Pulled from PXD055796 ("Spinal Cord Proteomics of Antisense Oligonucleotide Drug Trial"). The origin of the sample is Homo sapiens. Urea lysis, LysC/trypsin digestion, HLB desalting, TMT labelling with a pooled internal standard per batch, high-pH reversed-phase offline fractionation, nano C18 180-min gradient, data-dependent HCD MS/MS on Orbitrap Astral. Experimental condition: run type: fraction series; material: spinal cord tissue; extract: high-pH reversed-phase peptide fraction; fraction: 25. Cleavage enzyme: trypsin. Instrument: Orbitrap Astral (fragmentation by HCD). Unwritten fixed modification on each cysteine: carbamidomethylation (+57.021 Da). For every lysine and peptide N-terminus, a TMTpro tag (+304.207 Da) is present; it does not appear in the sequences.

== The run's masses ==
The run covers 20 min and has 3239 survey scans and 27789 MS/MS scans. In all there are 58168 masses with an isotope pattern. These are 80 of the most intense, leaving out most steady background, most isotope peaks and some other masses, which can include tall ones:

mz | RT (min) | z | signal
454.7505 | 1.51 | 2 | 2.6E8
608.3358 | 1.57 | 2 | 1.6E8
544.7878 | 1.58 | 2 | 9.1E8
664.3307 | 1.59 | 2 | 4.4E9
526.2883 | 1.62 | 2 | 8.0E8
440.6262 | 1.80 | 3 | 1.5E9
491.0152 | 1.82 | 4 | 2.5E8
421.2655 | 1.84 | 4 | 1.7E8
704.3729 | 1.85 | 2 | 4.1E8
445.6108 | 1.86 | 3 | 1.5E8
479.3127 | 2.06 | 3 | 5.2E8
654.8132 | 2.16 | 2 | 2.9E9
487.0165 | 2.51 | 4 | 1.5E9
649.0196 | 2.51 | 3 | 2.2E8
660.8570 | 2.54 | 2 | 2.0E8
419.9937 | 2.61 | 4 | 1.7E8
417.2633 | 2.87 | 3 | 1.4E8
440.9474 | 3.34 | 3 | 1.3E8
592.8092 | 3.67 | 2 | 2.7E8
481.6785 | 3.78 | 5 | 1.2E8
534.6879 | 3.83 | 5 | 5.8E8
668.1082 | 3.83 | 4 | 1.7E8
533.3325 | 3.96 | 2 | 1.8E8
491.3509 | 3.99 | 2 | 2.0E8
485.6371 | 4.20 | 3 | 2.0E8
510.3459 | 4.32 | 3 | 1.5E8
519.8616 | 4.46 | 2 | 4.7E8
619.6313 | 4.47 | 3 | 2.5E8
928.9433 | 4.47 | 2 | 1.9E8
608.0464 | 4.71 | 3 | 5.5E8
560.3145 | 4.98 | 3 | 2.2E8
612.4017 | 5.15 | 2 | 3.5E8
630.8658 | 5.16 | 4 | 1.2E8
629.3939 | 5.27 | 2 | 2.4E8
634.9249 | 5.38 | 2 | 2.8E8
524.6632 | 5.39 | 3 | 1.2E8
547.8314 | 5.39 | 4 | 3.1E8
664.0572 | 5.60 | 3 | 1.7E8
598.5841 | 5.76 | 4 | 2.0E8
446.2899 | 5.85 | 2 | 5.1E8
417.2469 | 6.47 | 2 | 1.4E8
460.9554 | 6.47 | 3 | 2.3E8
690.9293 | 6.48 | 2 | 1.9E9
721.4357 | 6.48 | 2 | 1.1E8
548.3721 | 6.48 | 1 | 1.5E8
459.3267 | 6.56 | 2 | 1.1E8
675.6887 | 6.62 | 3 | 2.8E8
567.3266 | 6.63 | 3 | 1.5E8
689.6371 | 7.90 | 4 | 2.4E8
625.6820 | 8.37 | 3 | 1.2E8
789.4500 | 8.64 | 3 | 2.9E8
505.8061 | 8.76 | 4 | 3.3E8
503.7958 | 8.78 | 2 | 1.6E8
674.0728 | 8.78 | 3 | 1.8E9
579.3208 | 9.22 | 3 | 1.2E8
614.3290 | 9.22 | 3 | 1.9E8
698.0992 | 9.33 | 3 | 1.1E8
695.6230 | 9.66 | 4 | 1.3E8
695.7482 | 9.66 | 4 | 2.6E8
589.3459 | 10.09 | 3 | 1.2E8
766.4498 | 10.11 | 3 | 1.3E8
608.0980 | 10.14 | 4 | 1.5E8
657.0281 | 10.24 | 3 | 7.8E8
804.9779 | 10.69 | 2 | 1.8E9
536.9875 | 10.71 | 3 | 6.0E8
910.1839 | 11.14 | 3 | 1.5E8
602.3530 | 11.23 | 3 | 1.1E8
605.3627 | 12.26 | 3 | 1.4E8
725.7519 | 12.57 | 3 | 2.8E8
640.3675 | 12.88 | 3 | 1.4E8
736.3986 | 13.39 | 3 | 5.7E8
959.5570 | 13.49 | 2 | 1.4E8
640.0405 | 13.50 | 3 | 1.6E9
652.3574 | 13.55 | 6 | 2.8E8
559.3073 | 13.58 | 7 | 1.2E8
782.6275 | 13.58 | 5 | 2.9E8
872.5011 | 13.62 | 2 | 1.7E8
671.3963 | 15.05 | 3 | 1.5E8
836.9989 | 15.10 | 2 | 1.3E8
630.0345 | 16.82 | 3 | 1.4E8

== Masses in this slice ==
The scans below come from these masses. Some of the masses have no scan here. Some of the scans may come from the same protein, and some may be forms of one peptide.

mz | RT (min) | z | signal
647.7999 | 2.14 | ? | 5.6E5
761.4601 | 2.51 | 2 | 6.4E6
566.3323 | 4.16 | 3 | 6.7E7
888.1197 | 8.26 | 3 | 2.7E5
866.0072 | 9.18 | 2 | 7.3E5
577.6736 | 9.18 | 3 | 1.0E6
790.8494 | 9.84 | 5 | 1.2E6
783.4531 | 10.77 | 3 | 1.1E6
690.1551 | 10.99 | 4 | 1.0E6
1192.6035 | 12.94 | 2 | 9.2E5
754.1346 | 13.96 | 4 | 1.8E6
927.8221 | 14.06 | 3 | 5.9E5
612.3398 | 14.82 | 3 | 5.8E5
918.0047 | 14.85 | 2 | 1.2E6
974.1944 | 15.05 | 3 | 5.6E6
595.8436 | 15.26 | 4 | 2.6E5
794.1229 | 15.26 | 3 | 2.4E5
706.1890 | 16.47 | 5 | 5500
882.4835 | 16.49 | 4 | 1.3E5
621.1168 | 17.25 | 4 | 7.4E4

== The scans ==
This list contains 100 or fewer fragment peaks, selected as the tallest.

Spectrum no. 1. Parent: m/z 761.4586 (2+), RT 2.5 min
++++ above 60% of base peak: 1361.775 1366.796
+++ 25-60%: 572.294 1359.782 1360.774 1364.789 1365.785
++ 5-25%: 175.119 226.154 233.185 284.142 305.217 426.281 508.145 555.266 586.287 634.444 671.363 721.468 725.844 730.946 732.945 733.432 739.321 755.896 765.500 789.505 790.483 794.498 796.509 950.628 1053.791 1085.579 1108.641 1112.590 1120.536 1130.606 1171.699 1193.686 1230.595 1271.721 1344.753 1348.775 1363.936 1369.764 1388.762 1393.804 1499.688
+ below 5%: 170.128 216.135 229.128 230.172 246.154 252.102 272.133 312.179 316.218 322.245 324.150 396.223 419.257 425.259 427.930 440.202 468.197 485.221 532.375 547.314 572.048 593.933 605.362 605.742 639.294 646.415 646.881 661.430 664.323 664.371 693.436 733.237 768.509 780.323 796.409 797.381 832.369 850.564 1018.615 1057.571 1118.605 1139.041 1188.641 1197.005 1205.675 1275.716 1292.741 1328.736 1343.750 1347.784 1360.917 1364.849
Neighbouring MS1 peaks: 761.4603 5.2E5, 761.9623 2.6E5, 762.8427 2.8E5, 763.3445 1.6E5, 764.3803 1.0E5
Ion assignments: y1 = 175.119, y2-NH3 = 272.133, tag ion = 305.217, b1 = 419.257, y4-NH3 = 555.266, y4 = 572.294, y5 = 671.363, b3 = 950.628
Potential peptides:
* NKVPWNR, probable, 90%

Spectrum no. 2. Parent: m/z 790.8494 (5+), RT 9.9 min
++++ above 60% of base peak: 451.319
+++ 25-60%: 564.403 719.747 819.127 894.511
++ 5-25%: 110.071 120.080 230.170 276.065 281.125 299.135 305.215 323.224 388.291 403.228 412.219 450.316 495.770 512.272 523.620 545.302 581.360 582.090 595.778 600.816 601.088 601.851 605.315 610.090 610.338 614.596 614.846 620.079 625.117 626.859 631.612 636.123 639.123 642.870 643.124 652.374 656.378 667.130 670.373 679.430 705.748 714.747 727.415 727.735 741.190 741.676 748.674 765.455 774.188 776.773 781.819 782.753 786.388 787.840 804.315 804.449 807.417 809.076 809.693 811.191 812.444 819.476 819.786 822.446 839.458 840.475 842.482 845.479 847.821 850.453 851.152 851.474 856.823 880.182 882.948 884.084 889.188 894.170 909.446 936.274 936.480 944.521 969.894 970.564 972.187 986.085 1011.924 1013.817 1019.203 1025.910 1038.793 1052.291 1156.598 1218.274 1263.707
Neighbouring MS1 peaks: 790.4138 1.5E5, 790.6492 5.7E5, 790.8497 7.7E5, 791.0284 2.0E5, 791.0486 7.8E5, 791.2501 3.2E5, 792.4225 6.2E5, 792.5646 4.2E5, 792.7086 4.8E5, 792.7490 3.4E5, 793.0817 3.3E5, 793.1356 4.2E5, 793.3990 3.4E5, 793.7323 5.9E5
Ion assignments: imm. H = 110.071, internal PSN-H2O = 281.125, internal PSN = 299.135, tag ion = 305.215, b4^2+ = 403.228, internal PSNL = 412.219, y1 = 451.319, b6^2+ = 495.770, y6-H2O^2+ = 512.272, b7^2+ = 545.302, y2 = 564.403, b2 = 581.360, b8^2+ = 601.851, b9^2+ = 670.373, y3 = 679.430, y4-NH3 = 822.446, y4 = 839.458, y7 = 1156.598
Potential peptides:
* YIHSANVLHRDLKPSNLLLN(+0.98)TTCDLK at M+1, uncertain, 55%
* YIHSANVLHRDLKPSN(+0.98)LLLNTTCDLK at M+1, outside chance, 30%
* something else, outside chance, 15%

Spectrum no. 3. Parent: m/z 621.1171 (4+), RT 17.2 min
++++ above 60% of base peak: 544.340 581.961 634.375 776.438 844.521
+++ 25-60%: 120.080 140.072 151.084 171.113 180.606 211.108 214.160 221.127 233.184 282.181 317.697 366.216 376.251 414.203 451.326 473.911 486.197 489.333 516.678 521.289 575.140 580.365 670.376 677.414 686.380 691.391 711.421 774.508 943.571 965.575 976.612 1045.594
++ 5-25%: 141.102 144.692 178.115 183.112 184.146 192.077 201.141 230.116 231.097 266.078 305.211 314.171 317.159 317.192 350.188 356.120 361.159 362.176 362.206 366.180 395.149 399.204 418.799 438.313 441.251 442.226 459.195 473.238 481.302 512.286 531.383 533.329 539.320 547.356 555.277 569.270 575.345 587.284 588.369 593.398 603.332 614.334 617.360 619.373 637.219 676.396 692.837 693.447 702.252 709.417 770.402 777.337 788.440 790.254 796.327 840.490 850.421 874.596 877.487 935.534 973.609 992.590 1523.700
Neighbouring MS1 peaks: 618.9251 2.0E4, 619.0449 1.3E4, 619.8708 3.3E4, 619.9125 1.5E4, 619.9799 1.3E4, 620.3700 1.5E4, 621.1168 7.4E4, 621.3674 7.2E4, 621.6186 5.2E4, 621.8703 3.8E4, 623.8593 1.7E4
Ion assignments: imm. F = 120.080, y1 = 451.326, b2 = 521.289, y2 = 580.365, b3 = 634.375, y3-H2O = 691.391, y3 = 709.417, b5 = 844.521, b6 = 943.571, y15^2+ = 1045.594
Potential peptides:
* SELPLVIQTFLNLEEK, secure, 99%

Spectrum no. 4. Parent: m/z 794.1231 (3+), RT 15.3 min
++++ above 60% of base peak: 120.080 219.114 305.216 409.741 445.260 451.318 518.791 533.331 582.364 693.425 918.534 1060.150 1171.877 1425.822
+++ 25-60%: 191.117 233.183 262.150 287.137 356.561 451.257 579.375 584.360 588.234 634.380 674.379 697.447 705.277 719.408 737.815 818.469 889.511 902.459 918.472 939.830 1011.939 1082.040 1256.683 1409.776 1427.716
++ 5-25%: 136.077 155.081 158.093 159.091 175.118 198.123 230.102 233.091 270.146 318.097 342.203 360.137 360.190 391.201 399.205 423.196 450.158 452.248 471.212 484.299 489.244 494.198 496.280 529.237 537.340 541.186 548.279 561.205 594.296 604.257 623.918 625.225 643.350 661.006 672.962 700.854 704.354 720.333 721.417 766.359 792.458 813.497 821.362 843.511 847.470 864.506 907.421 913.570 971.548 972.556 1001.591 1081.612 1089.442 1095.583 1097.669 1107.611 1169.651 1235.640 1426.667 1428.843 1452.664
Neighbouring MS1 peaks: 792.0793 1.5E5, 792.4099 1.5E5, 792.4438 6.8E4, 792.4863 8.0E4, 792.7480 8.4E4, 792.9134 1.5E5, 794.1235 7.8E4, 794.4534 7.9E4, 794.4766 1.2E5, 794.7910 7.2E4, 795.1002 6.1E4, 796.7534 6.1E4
Ion assignments: imm. F = 120.080, imm. W = 159.091, tag ion = 305.216, y5-NH3^2+ = 451.257, y1 = 451.318, b2 = 533.331, y2 = 579.375, y3 = 693.425, b3 = 719.408, b4 = 818.469, b5 = 889.511, y5 = 918.534, b7 = 1107.611
Potential peptides:
* IDWVAFAEIIPQNQK, secure, 99%

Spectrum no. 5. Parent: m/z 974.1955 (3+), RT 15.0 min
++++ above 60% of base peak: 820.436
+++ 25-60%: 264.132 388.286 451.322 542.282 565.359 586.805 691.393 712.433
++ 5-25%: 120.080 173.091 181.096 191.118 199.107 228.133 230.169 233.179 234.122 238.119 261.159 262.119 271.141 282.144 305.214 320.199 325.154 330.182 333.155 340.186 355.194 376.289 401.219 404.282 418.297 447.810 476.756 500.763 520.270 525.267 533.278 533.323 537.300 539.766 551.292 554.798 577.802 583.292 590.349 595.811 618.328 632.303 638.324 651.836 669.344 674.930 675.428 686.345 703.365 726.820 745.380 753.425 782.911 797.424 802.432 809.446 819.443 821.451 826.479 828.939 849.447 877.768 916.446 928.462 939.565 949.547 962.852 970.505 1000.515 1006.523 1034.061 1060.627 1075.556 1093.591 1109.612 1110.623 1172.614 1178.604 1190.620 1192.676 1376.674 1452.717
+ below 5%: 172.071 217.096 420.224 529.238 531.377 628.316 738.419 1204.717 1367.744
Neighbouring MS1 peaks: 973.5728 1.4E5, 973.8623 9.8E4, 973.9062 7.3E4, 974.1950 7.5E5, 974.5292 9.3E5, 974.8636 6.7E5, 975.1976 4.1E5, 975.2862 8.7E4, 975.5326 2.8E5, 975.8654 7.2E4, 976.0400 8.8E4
Ion assignments: imm. F = 120.080, internal VGN = 271.141, tag ion = 305.214, internal AFN = 333.155, a1 = 376.289, b1 = 404.282, y1 = 451.322, b2 = 533.323, y2 = 565.359, b3 = 590.349, internal PTTAFN = 632.303, b4 = 691.393, y3 = 712.433, b5-H2O = 802.432, y4-NH3 = 809.446, b5 = 820.436, y4 = 826.479, y5 = 939.565, b7-H2O = 1000.515, y7-NH3 = 1093.591, y7 = 1110.623, b9-H2O = 1172.614, b9 = 1190.620, y8-NH3 = 1192.676
Potential peptides:
* VEGTEPTTAFNLFVGNLNFNK, secure, 99%

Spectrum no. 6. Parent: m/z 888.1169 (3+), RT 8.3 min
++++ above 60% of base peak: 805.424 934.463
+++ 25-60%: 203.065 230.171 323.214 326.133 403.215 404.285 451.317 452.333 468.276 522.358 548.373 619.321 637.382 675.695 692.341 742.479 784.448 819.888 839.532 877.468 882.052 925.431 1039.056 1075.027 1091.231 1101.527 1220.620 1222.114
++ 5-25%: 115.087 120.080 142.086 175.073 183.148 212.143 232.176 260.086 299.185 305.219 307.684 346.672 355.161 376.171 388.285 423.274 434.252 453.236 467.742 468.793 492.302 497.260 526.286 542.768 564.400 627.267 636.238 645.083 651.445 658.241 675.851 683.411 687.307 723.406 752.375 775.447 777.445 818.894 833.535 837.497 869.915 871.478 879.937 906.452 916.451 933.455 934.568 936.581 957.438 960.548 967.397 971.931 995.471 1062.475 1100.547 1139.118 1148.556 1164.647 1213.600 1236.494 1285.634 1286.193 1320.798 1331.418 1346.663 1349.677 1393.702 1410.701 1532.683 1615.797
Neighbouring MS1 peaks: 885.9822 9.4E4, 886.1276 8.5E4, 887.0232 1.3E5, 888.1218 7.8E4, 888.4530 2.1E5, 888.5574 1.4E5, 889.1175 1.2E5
Ion assignments: imm. F = 120.080, b1 = 434.252, y1 = 451.317, y2 = 522.358, y3 = 637.382, b3 = 692.341, y4 = 784.448, b4 = 805.424, y5 = 871.478, b5-H2O = 916.451, b5 = 934.463, b16-NH3^2+ = 1062.475, y7 = 1101.527, b7 = 1148.556, y10-NH3 = 1410.701
Potential peptides:
* EEEIEVDSRVADN(+0.98)SFDAK, favoured, 80%
* EEEIEVDSRVADNSFDAK at M+1, outside chance, 5%
Deamidation and a 13C precursor both add about 1 Da.

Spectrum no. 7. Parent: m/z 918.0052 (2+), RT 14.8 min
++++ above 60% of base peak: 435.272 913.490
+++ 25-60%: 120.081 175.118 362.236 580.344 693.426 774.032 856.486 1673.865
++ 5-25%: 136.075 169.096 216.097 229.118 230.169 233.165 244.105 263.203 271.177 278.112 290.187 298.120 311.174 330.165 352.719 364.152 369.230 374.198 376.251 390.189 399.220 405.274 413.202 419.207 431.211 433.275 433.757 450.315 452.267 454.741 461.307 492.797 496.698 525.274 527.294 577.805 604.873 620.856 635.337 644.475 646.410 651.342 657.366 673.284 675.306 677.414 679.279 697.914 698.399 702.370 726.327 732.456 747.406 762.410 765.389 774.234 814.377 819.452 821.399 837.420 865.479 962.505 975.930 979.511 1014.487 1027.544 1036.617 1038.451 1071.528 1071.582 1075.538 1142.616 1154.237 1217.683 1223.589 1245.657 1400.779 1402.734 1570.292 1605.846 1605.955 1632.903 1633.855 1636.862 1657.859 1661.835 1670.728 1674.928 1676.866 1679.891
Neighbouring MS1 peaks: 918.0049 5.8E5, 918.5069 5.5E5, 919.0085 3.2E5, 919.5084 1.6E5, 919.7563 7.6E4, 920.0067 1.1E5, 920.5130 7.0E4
Ion assignments: imm. F = 120.081, imm. Y = 136.075, y1 = 175.118, y2-NH3 = 271.177, internal LTD = 330.165, b1 = 362.236, internal TDF = 364.152, a2 = 405.274, internal TLTD = 431.211, b2 = 433.275, y3 = 435.272, b3 = 580.344, y5 = 651.342, b4 = 693.426, y6-NH3 = 747.406, b5 = 856.486, y7 = 865.479, y8-NH3 = 962.505, y8 = 979.511, b7 = 1071.582, y11 = 1402.734
Potential peptides:
* GAFIYNTLTDFIR, secure, 99%

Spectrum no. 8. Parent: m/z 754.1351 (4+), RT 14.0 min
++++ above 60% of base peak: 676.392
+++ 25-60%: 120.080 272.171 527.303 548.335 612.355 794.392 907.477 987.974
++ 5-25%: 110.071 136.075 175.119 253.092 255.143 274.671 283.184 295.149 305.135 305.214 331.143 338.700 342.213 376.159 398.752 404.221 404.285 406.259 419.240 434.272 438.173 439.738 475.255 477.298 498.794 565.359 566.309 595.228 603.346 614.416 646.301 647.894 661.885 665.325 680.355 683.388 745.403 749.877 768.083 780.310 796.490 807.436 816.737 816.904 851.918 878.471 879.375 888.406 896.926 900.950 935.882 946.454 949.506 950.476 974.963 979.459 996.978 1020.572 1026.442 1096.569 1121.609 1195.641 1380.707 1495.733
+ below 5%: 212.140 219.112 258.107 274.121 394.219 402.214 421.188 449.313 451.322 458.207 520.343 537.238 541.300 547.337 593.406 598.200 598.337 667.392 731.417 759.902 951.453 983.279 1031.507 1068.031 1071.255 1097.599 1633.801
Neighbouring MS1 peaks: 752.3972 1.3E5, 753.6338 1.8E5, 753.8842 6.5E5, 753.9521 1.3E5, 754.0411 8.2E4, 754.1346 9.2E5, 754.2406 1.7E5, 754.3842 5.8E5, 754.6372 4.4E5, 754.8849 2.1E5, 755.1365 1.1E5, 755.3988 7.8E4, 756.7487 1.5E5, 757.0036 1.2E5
Ion assignments: imm. H = 110.071, imm. F = 120.080, y1 = 175.119, internal AF = 219.112, internal HD = 253.092, y2-NH3 = 255.143, y2 = 272.171, internal MAA = 274.121, tag ion = 305.214, internal AQM = 331.143, internal NNF = 376.159, y3-NH3 = 402.214, b1 = 406.259, y3 = 419.240, internal MAAF = 421.188, internal GQHD = 438.173, b2 = 477.298, a3 = 520.343, b3 = 548.335, y4 = 566.309, b4 = 676.392, y5 = 680.355, y6 = 794.392, b5 = 807.436, b13^2+ = 816.904, b6 = 878.471, b14-NH3^2+ = 888.406, b14^2+ = 896.926, y7 = 907.477, b15^2+ = 946.454, b7 = 949.506, y16-NH3^2+ = 950.476, b16-H2O^2+ = 987.974, b16^2+ = 996.978, y8 = 1020.572, y18^2+ = 1068.031, b8 = 1096.569, y9 = 1121.609, b9 = 1195.641, b11 = 1380.707, y12 = 1495.733
Potential peptides:
* TAAQMAAFVGQHDCVTIINNFFPR at M+1, secure, 99%

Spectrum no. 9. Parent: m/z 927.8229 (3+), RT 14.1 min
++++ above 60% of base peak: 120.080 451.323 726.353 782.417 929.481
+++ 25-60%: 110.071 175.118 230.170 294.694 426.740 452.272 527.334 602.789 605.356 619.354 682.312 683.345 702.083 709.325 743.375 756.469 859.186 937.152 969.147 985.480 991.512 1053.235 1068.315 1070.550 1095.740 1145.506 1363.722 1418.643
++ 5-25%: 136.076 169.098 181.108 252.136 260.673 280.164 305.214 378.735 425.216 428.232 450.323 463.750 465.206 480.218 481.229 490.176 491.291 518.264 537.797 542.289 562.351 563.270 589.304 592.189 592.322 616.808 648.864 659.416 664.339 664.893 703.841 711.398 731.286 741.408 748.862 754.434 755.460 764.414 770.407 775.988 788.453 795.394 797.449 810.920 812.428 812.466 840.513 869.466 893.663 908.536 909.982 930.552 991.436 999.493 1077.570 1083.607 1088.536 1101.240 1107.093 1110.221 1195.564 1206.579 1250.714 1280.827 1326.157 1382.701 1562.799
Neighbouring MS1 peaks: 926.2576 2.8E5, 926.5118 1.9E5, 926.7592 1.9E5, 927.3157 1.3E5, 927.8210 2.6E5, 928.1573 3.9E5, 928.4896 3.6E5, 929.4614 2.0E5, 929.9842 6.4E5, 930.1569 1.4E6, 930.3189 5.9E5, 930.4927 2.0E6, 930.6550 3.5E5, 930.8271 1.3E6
Ion assignments: imm. H = 110.071, imm. F = 120.080, imm. Y = 136.076, y2^2+ = 294.694, tag ion = 305.214, y4^2+ = 378.735, y1 = 451.323, y5^2+ = 452.272, b1 = 491.291, b2 = 619.354, y3 = 659.416, a3 = 754.434, y4 = 756.469, b3-H2O = 764.414, b3 = 782.417, b4 = 929.481, y15-H2O^2+ = 991.512, b5-NH3 = 999.493, y8 = 1250.714, b9 = 1418.643
Potential peptides:
* WQYFSSEEGIFTVFPAHK, secure, 99%

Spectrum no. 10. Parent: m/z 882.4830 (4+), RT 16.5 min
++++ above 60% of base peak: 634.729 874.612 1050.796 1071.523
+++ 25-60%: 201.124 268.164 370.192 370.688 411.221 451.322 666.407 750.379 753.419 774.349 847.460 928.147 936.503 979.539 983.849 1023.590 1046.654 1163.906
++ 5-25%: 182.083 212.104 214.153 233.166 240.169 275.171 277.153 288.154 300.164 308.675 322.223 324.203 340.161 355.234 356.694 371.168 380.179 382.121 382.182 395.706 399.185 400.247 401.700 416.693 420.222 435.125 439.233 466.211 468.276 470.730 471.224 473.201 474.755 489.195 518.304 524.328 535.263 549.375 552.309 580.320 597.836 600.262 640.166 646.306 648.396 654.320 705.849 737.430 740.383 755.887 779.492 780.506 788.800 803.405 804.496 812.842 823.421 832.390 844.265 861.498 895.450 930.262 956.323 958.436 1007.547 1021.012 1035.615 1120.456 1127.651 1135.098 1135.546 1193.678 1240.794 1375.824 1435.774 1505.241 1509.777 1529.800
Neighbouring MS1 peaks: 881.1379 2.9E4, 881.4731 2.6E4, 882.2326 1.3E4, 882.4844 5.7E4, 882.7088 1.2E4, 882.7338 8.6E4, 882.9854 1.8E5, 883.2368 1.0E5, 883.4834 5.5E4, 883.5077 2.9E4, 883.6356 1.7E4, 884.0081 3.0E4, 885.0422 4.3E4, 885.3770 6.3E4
Ion assignments: y1 = 451.322, y4-H2O = 648.396, y4 = 666.407, y5 = 779.492, b5 = 958.436, y8 = 1046.654, b6 = 1071.523, y11 = 1375.824, b10 = 1509.777, y26-NH3^2+ = 1529.800
Potential peptides:
* FM(+15.99)CAQLPNQVLESISIIDTPGILSGAK, probable, 90%

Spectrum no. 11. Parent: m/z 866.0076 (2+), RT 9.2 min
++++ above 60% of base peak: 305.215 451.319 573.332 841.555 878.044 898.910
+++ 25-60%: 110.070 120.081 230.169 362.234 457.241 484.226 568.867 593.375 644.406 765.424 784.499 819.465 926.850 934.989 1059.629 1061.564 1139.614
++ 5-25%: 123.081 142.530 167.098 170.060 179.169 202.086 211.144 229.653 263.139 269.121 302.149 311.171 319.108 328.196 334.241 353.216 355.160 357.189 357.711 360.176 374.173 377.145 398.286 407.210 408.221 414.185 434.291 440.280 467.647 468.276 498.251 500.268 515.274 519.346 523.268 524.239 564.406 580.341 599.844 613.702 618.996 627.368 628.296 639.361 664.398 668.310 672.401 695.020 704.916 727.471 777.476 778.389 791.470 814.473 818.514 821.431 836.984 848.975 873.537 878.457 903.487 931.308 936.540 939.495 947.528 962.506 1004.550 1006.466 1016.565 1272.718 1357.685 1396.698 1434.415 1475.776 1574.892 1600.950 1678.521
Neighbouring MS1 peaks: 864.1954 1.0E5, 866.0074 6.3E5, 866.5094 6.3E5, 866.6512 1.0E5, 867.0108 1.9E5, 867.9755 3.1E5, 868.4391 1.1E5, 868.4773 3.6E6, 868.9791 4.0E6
Ion assignments: imm. F = 120.081, tag ion = 305.215, internal PNV = 311.171, a1 = 334.241, b1 = 362.234, y1-NH3 = 434.291, y1 = 451.319, y2 = 564.406, b3 = 573.332, a4 = 644.406, b4 = 672.401, y3 = 727.471, y4 = 784.499, a5 = 791.470, b5 = 819.465, b6 = 947.528, b7 = 1004.550, y6 = 1059.629, y8 = 1272.718
Potential peptides:
* GPNVFQGYLK, secure, 99%

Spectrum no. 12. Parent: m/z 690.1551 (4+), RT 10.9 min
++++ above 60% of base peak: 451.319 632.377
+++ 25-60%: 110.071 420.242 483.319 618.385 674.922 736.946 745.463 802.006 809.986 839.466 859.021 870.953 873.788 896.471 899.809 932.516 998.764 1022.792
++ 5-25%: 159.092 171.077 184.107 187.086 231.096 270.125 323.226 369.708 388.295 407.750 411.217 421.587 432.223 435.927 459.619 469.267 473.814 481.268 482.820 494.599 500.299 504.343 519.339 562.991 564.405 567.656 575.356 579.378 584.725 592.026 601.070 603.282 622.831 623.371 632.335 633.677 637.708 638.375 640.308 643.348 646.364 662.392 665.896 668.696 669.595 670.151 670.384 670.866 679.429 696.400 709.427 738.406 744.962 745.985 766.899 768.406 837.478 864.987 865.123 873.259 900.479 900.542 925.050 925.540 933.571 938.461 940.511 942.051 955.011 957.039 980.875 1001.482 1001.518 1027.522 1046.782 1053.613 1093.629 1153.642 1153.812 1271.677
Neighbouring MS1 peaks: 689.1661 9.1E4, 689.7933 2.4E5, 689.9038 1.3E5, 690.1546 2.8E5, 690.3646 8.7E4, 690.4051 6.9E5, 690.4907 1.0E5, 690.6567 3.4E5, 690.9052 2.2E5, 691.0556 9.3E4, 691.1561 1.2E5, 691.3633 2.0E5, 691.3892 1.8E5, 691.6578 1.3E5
Ion assignments: b1 = 420.242, y1 = 451.319, b3^2+ = 483.319, y2 = 564.405, b5^2+ = 575.356, b6-H2O^2+ = 623.371, b6^2+ = 632.377, y3-NH3 = 662.392, y3 = 679.429, b8-NH3^2+ = 736.946, b8^2+ = 745.463, b9^2+ = 802.006, y4 = 839.466, b10^2+ = 859.021, b11-H2O^2+ = 900.542, y5 = 940.511
Potential peptides:
* DLKPSNLLLNTTCDLK, favoured, 80%
* DLKPSNLLINTTCDLK, outside chance, 15%
The sequence fits with Ile and with Leu.

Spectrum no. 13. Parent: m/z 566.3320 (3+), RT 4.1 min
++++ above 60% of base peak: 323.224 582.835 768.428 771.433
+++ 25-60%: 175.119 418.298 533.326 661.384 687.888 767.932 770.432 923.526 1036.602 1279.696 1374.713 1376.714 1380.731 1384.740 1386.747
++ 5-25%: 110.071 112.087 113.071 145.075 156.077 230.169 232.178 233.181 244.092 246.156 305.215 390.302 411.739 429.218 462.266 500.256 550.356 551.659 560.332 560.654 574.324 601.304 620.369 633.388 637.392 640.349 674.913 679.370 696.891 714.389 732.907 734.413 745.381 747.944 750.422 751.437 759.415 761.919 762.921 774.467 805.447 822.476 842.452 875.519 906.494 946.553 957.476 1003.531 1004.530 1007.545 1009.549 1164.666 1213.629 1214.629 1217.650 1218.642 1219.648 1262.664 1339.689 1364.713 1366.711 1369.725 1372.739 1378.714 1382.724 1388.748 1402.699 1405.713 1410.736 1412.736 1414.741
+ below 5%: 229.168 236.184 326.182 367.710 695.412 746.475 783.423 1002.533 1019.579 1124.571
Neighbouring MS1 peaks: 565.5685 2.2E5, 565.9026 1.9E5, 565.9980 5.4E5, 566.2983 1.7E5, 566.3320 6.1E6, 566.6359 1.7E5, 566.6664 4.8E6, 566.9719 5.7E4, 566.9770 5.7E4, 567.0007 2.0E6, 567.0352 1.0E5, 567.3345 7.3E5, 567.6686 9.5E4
Ion assignments: tag ion = 305.215, a1 = 390.302, b1 = 418.298, y5^2+ = 462.266, b2 = 533.326, precursor-H2O^3+ = 560.332, precursor-NH3^3+ = 560.654, y7-NH3^2+ = 574.324, y7^2+ = 582.835, y2-NH3 = 620.369, a3 = 633.388, y2 = 637.392, y8^2+ = 640.349, b3 = 661.384, a4 = 746.475, b4 = 774.467, y5-NH3 = 906.494, y5 = 923.526, y6-NH3 = 1019.579, y6 = 1036.602, y7 = 1164.666, y8-NH3 = 1262.664, y8 = 1279.696
Potential peptides:
* IDQLQGTWK, probable, 85%
* something else, outside chance, 15%

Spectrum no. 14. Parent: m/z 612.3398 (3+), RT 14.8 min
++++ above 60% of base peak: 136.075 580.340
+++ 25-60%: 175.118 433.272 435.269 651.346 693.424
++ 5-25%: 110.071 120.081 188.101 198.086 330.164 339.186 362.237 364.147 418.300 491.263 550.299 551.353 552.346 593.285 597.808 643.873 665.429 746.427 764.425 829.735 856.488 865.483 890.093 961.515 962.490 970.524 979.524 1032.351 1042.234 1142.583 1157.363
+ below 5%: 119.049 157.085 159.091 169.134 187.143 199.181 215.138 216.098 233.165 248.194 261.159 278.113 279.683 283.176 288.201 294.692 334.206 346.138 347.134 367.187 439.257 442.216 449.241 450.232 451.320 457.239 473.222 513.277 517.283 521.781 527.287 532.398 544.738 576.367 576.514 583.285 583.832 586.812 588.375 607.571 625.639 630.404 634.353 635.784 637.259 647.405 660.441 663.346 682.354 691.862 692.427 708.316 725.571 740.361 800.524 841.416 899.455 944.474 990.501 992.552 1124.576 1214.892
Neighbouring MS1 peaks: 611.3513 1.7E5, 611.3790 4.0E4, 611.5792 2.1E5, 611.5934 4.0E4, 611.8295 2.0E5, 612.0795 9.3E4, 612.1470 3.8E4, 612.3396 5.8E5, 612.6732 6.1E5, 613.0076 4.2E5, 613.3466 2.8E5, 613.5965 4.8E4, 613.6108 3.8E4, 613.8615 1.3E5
Same neutral mass as scan 7, in a different charge state and at about the same time. The peaks in common include that scan's b3, b4, b5, y1, y3, y5, y7 and y8.
Ion assignments: imm. F = 120.081, imm. Y = 136.075, y1 = 175.118, internal TL-CO = 187.143, internal NT-CO = 188.101, internal NT-H2O = 198.086, internal TL = 215.138, internal NT = 216.098, internal FI-CO = 233.165, internal FI = 261.159, internal YN = 278.113, y2 = 288.201, internal LTD = 330.164, internal TDF-H2O = 346.138, b1 = 362.237, internal TDF = 364.147, b2 = 433.272, y3 = 435.269, y4 = 550.299, a3 = 552.346, b3 = 580.340, y5 = 651.346, a4 = 665.429, b4 = 693.424, y6-H2O = 746.427, y6 = 764.425, b5 = 856.488, y7 = 865.483, y8-H2O = 961.515, y8-NH3 = 962.490, b6 = 970.524, y8 = 979.524, y9-H2O = 1124.576, y9 = 1142.583
Potential peptides:
* GAFIYNTLTDFIR, secure, 99%

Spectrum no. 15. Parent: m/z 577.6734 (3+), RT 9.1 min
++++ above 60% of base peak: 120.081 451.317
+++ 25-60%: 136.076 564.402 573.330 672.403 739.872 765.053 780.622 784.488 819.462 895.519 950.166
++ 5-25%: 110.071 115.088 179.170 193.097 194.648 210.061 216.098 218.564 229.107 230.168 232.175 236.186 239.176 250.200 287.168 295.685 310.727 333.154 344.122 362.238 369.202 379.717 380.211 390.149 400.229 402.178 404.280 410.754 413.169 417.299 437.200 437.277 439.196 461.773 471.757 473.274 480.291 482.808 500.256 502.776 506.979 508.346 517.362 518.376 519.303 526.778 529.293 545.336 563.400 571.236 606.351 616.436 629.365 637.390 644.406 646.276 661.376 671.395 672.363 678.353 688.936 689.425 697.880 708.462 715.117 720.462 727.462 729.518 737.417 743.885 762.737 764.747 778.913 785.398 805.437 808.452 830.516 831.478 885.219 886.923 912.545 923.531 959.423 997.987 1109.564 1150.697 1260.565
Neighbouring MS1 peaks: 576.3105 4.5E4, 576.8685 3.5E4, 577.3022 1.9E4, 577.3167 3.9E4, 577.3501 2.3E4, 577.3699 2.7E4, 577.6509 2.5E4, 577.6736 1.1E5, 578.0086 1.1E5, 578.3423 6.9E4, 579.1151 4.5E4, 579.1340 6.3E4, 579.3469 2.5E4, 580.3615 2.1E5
Same neutral mass as scan 11, in a different charge state and at about the same time. Shared peaks include that scan's b1, b3, b4, b5, y1, y2, y3 and y4.
Ion assignments: imm. F = 120.081, imm. Y = 136.076, internal FQG = 333.154, b1 = 362.238, y1 = 451.317, a3 = 545.336, y2 = 564.402, b3 = 573.330, a4 = 644.406, b4 = 672.403, y3 = 727.462, y4 = 784.488, b5 = 819.462, y5-NH3 = 895.519, y5 = 912.545
Potential peptides:
* GPNVFQGYLK, secure, 99%

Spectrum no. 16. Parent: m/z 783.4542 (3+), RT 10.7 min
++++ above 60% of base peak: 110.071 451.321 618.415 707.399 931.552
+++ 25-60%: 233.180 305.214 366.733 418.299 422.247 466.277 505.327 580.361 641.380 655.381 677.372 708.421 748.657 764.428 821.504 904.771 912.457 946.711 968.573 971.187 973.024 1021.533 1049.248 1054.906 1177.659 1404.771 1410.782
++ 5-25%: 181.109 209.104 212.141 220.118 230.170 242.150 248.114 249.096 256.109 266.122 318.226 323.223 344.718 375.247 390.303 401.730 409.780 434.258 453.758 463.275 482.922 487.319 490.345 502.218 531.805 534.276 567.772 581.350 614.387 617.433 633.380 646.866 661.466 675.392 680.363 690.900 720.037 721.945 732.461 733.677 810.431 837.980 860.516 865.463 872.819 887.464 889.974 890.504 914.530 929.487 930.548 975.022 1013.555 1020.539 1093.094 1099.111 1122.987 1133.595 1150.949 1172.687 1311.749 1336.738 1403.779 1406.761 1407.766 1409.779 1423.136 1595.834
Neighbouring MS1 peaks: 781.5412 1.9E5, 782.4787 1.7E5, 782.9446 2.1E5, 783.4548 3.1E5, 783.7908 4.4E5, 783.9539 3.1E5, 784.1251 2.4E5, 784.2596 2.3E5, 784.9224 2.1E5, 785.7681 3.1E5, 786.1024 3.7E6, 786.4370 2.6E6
Ion assignments: imm. H = 110.071, tag ion = 305.214, a1 = 390.303, b1 = 418.299, y1 = 451.321, b2-H2O = 487.319, b2 = 505.327, y2 = 580.361, b3 = 618.415, b9-NH3^2+ = 646.866, b9^2+ = 655.381, b10^2+ = 690.900, y3 = 708.421, b4 = 732.461, b11^2+ = 764.428, y4 = 821.504, b5 = 860.516, b6-NH3 = 914.530, b6 = 931.552, y5 = 968.573, b8 = 1172.687
Potential peptides:
* ISINQALQHAFIQEK, secure, 99%

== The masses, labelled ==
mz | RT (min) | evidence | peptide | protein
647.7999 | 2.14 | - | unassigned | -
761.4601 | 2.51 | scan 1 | NKVPWNR | MAPK1
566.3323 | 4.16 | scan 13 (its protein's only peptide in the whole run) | IDQLQGTWK | FABP12 (rests on one peptide)
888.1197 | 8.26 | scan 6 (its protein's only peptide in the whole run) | EEEIEVDSRVADN(+0.98)SFDAK (uncertain) | NOLC1 (rests on one peptide)
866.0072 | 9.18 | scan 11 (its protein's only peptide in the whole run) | GPNVFQGYLK | ACSL1 (rests on one peptide)
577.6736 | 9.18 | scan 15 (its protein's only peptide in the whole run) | GPNVFQGYLK | ACSL1 (rests on one peptide)
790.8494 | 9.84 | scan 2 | YIHSANVLHRDLKPSNLLLN(+0.98)TTCDLK at M+1 (uncertain) | MAPK1 (or a close relative)
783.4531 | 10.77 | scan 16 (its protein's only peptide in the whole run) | ISINQALQHAFIQEK | PRP4K (rests on one peptide)
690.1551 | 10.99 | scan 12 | DLKPSNLLLNTTCDLK (I or L uncertain) | MAPK1 (or a close relative)
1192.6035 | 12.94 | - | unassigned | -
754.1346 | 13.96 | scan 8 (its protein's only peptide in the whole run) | TAAQMAAFVGQHDCVTIINNFFPR at M+1 | ANKMY2 (rests on one peptide)
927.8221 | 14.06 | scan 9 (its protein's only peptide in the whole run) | WQYFSSEEGIFTVFPAHK | CACHD1 (rests on one peptide)
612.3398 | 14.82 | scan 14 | GAFIYNTLTDFIR | TARS3
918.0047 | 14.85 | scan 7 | GAFIYNTLTDFIR | TARS3
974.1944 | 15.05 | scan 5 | VEGTEPTTAFNLFVGNLNFNK | NCL
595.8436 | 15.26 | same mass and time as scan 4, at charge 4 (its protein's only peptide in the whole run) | IDWVAFAEIIPQNQK | ATP5PD (rests on one peptide)
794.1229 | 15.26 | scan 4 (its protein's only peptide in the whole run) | IDWVAFAEIIPQNQK | ATP5PD (rests on one peptide)
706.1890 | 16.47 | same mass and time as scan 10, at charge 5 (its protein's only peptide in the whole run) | FM(+15.99)CAQLPNQVLESISIIDTPGILSGAK | EHD2 (rests on one peptide)
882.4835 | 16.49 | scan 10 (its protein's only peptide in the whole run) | FM(+15.99)CAQLPNQVLESISIIDTPGILSGAK | EHD2 (rests on one peptide)
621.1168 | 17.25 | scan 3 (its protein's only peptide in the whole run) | SELPLVIQTFLNLEEK | SLC38A3 (rests on one peptide)

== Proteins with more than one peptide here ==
- Scans 1, 2 and 12: 3 peptides of Mitogen-activated protein kinase 1 (MAPK1, P28482). These scans cover residues 139-164 and 271-277 of its 360 residues. 2 of the peptides could also come from a close relative.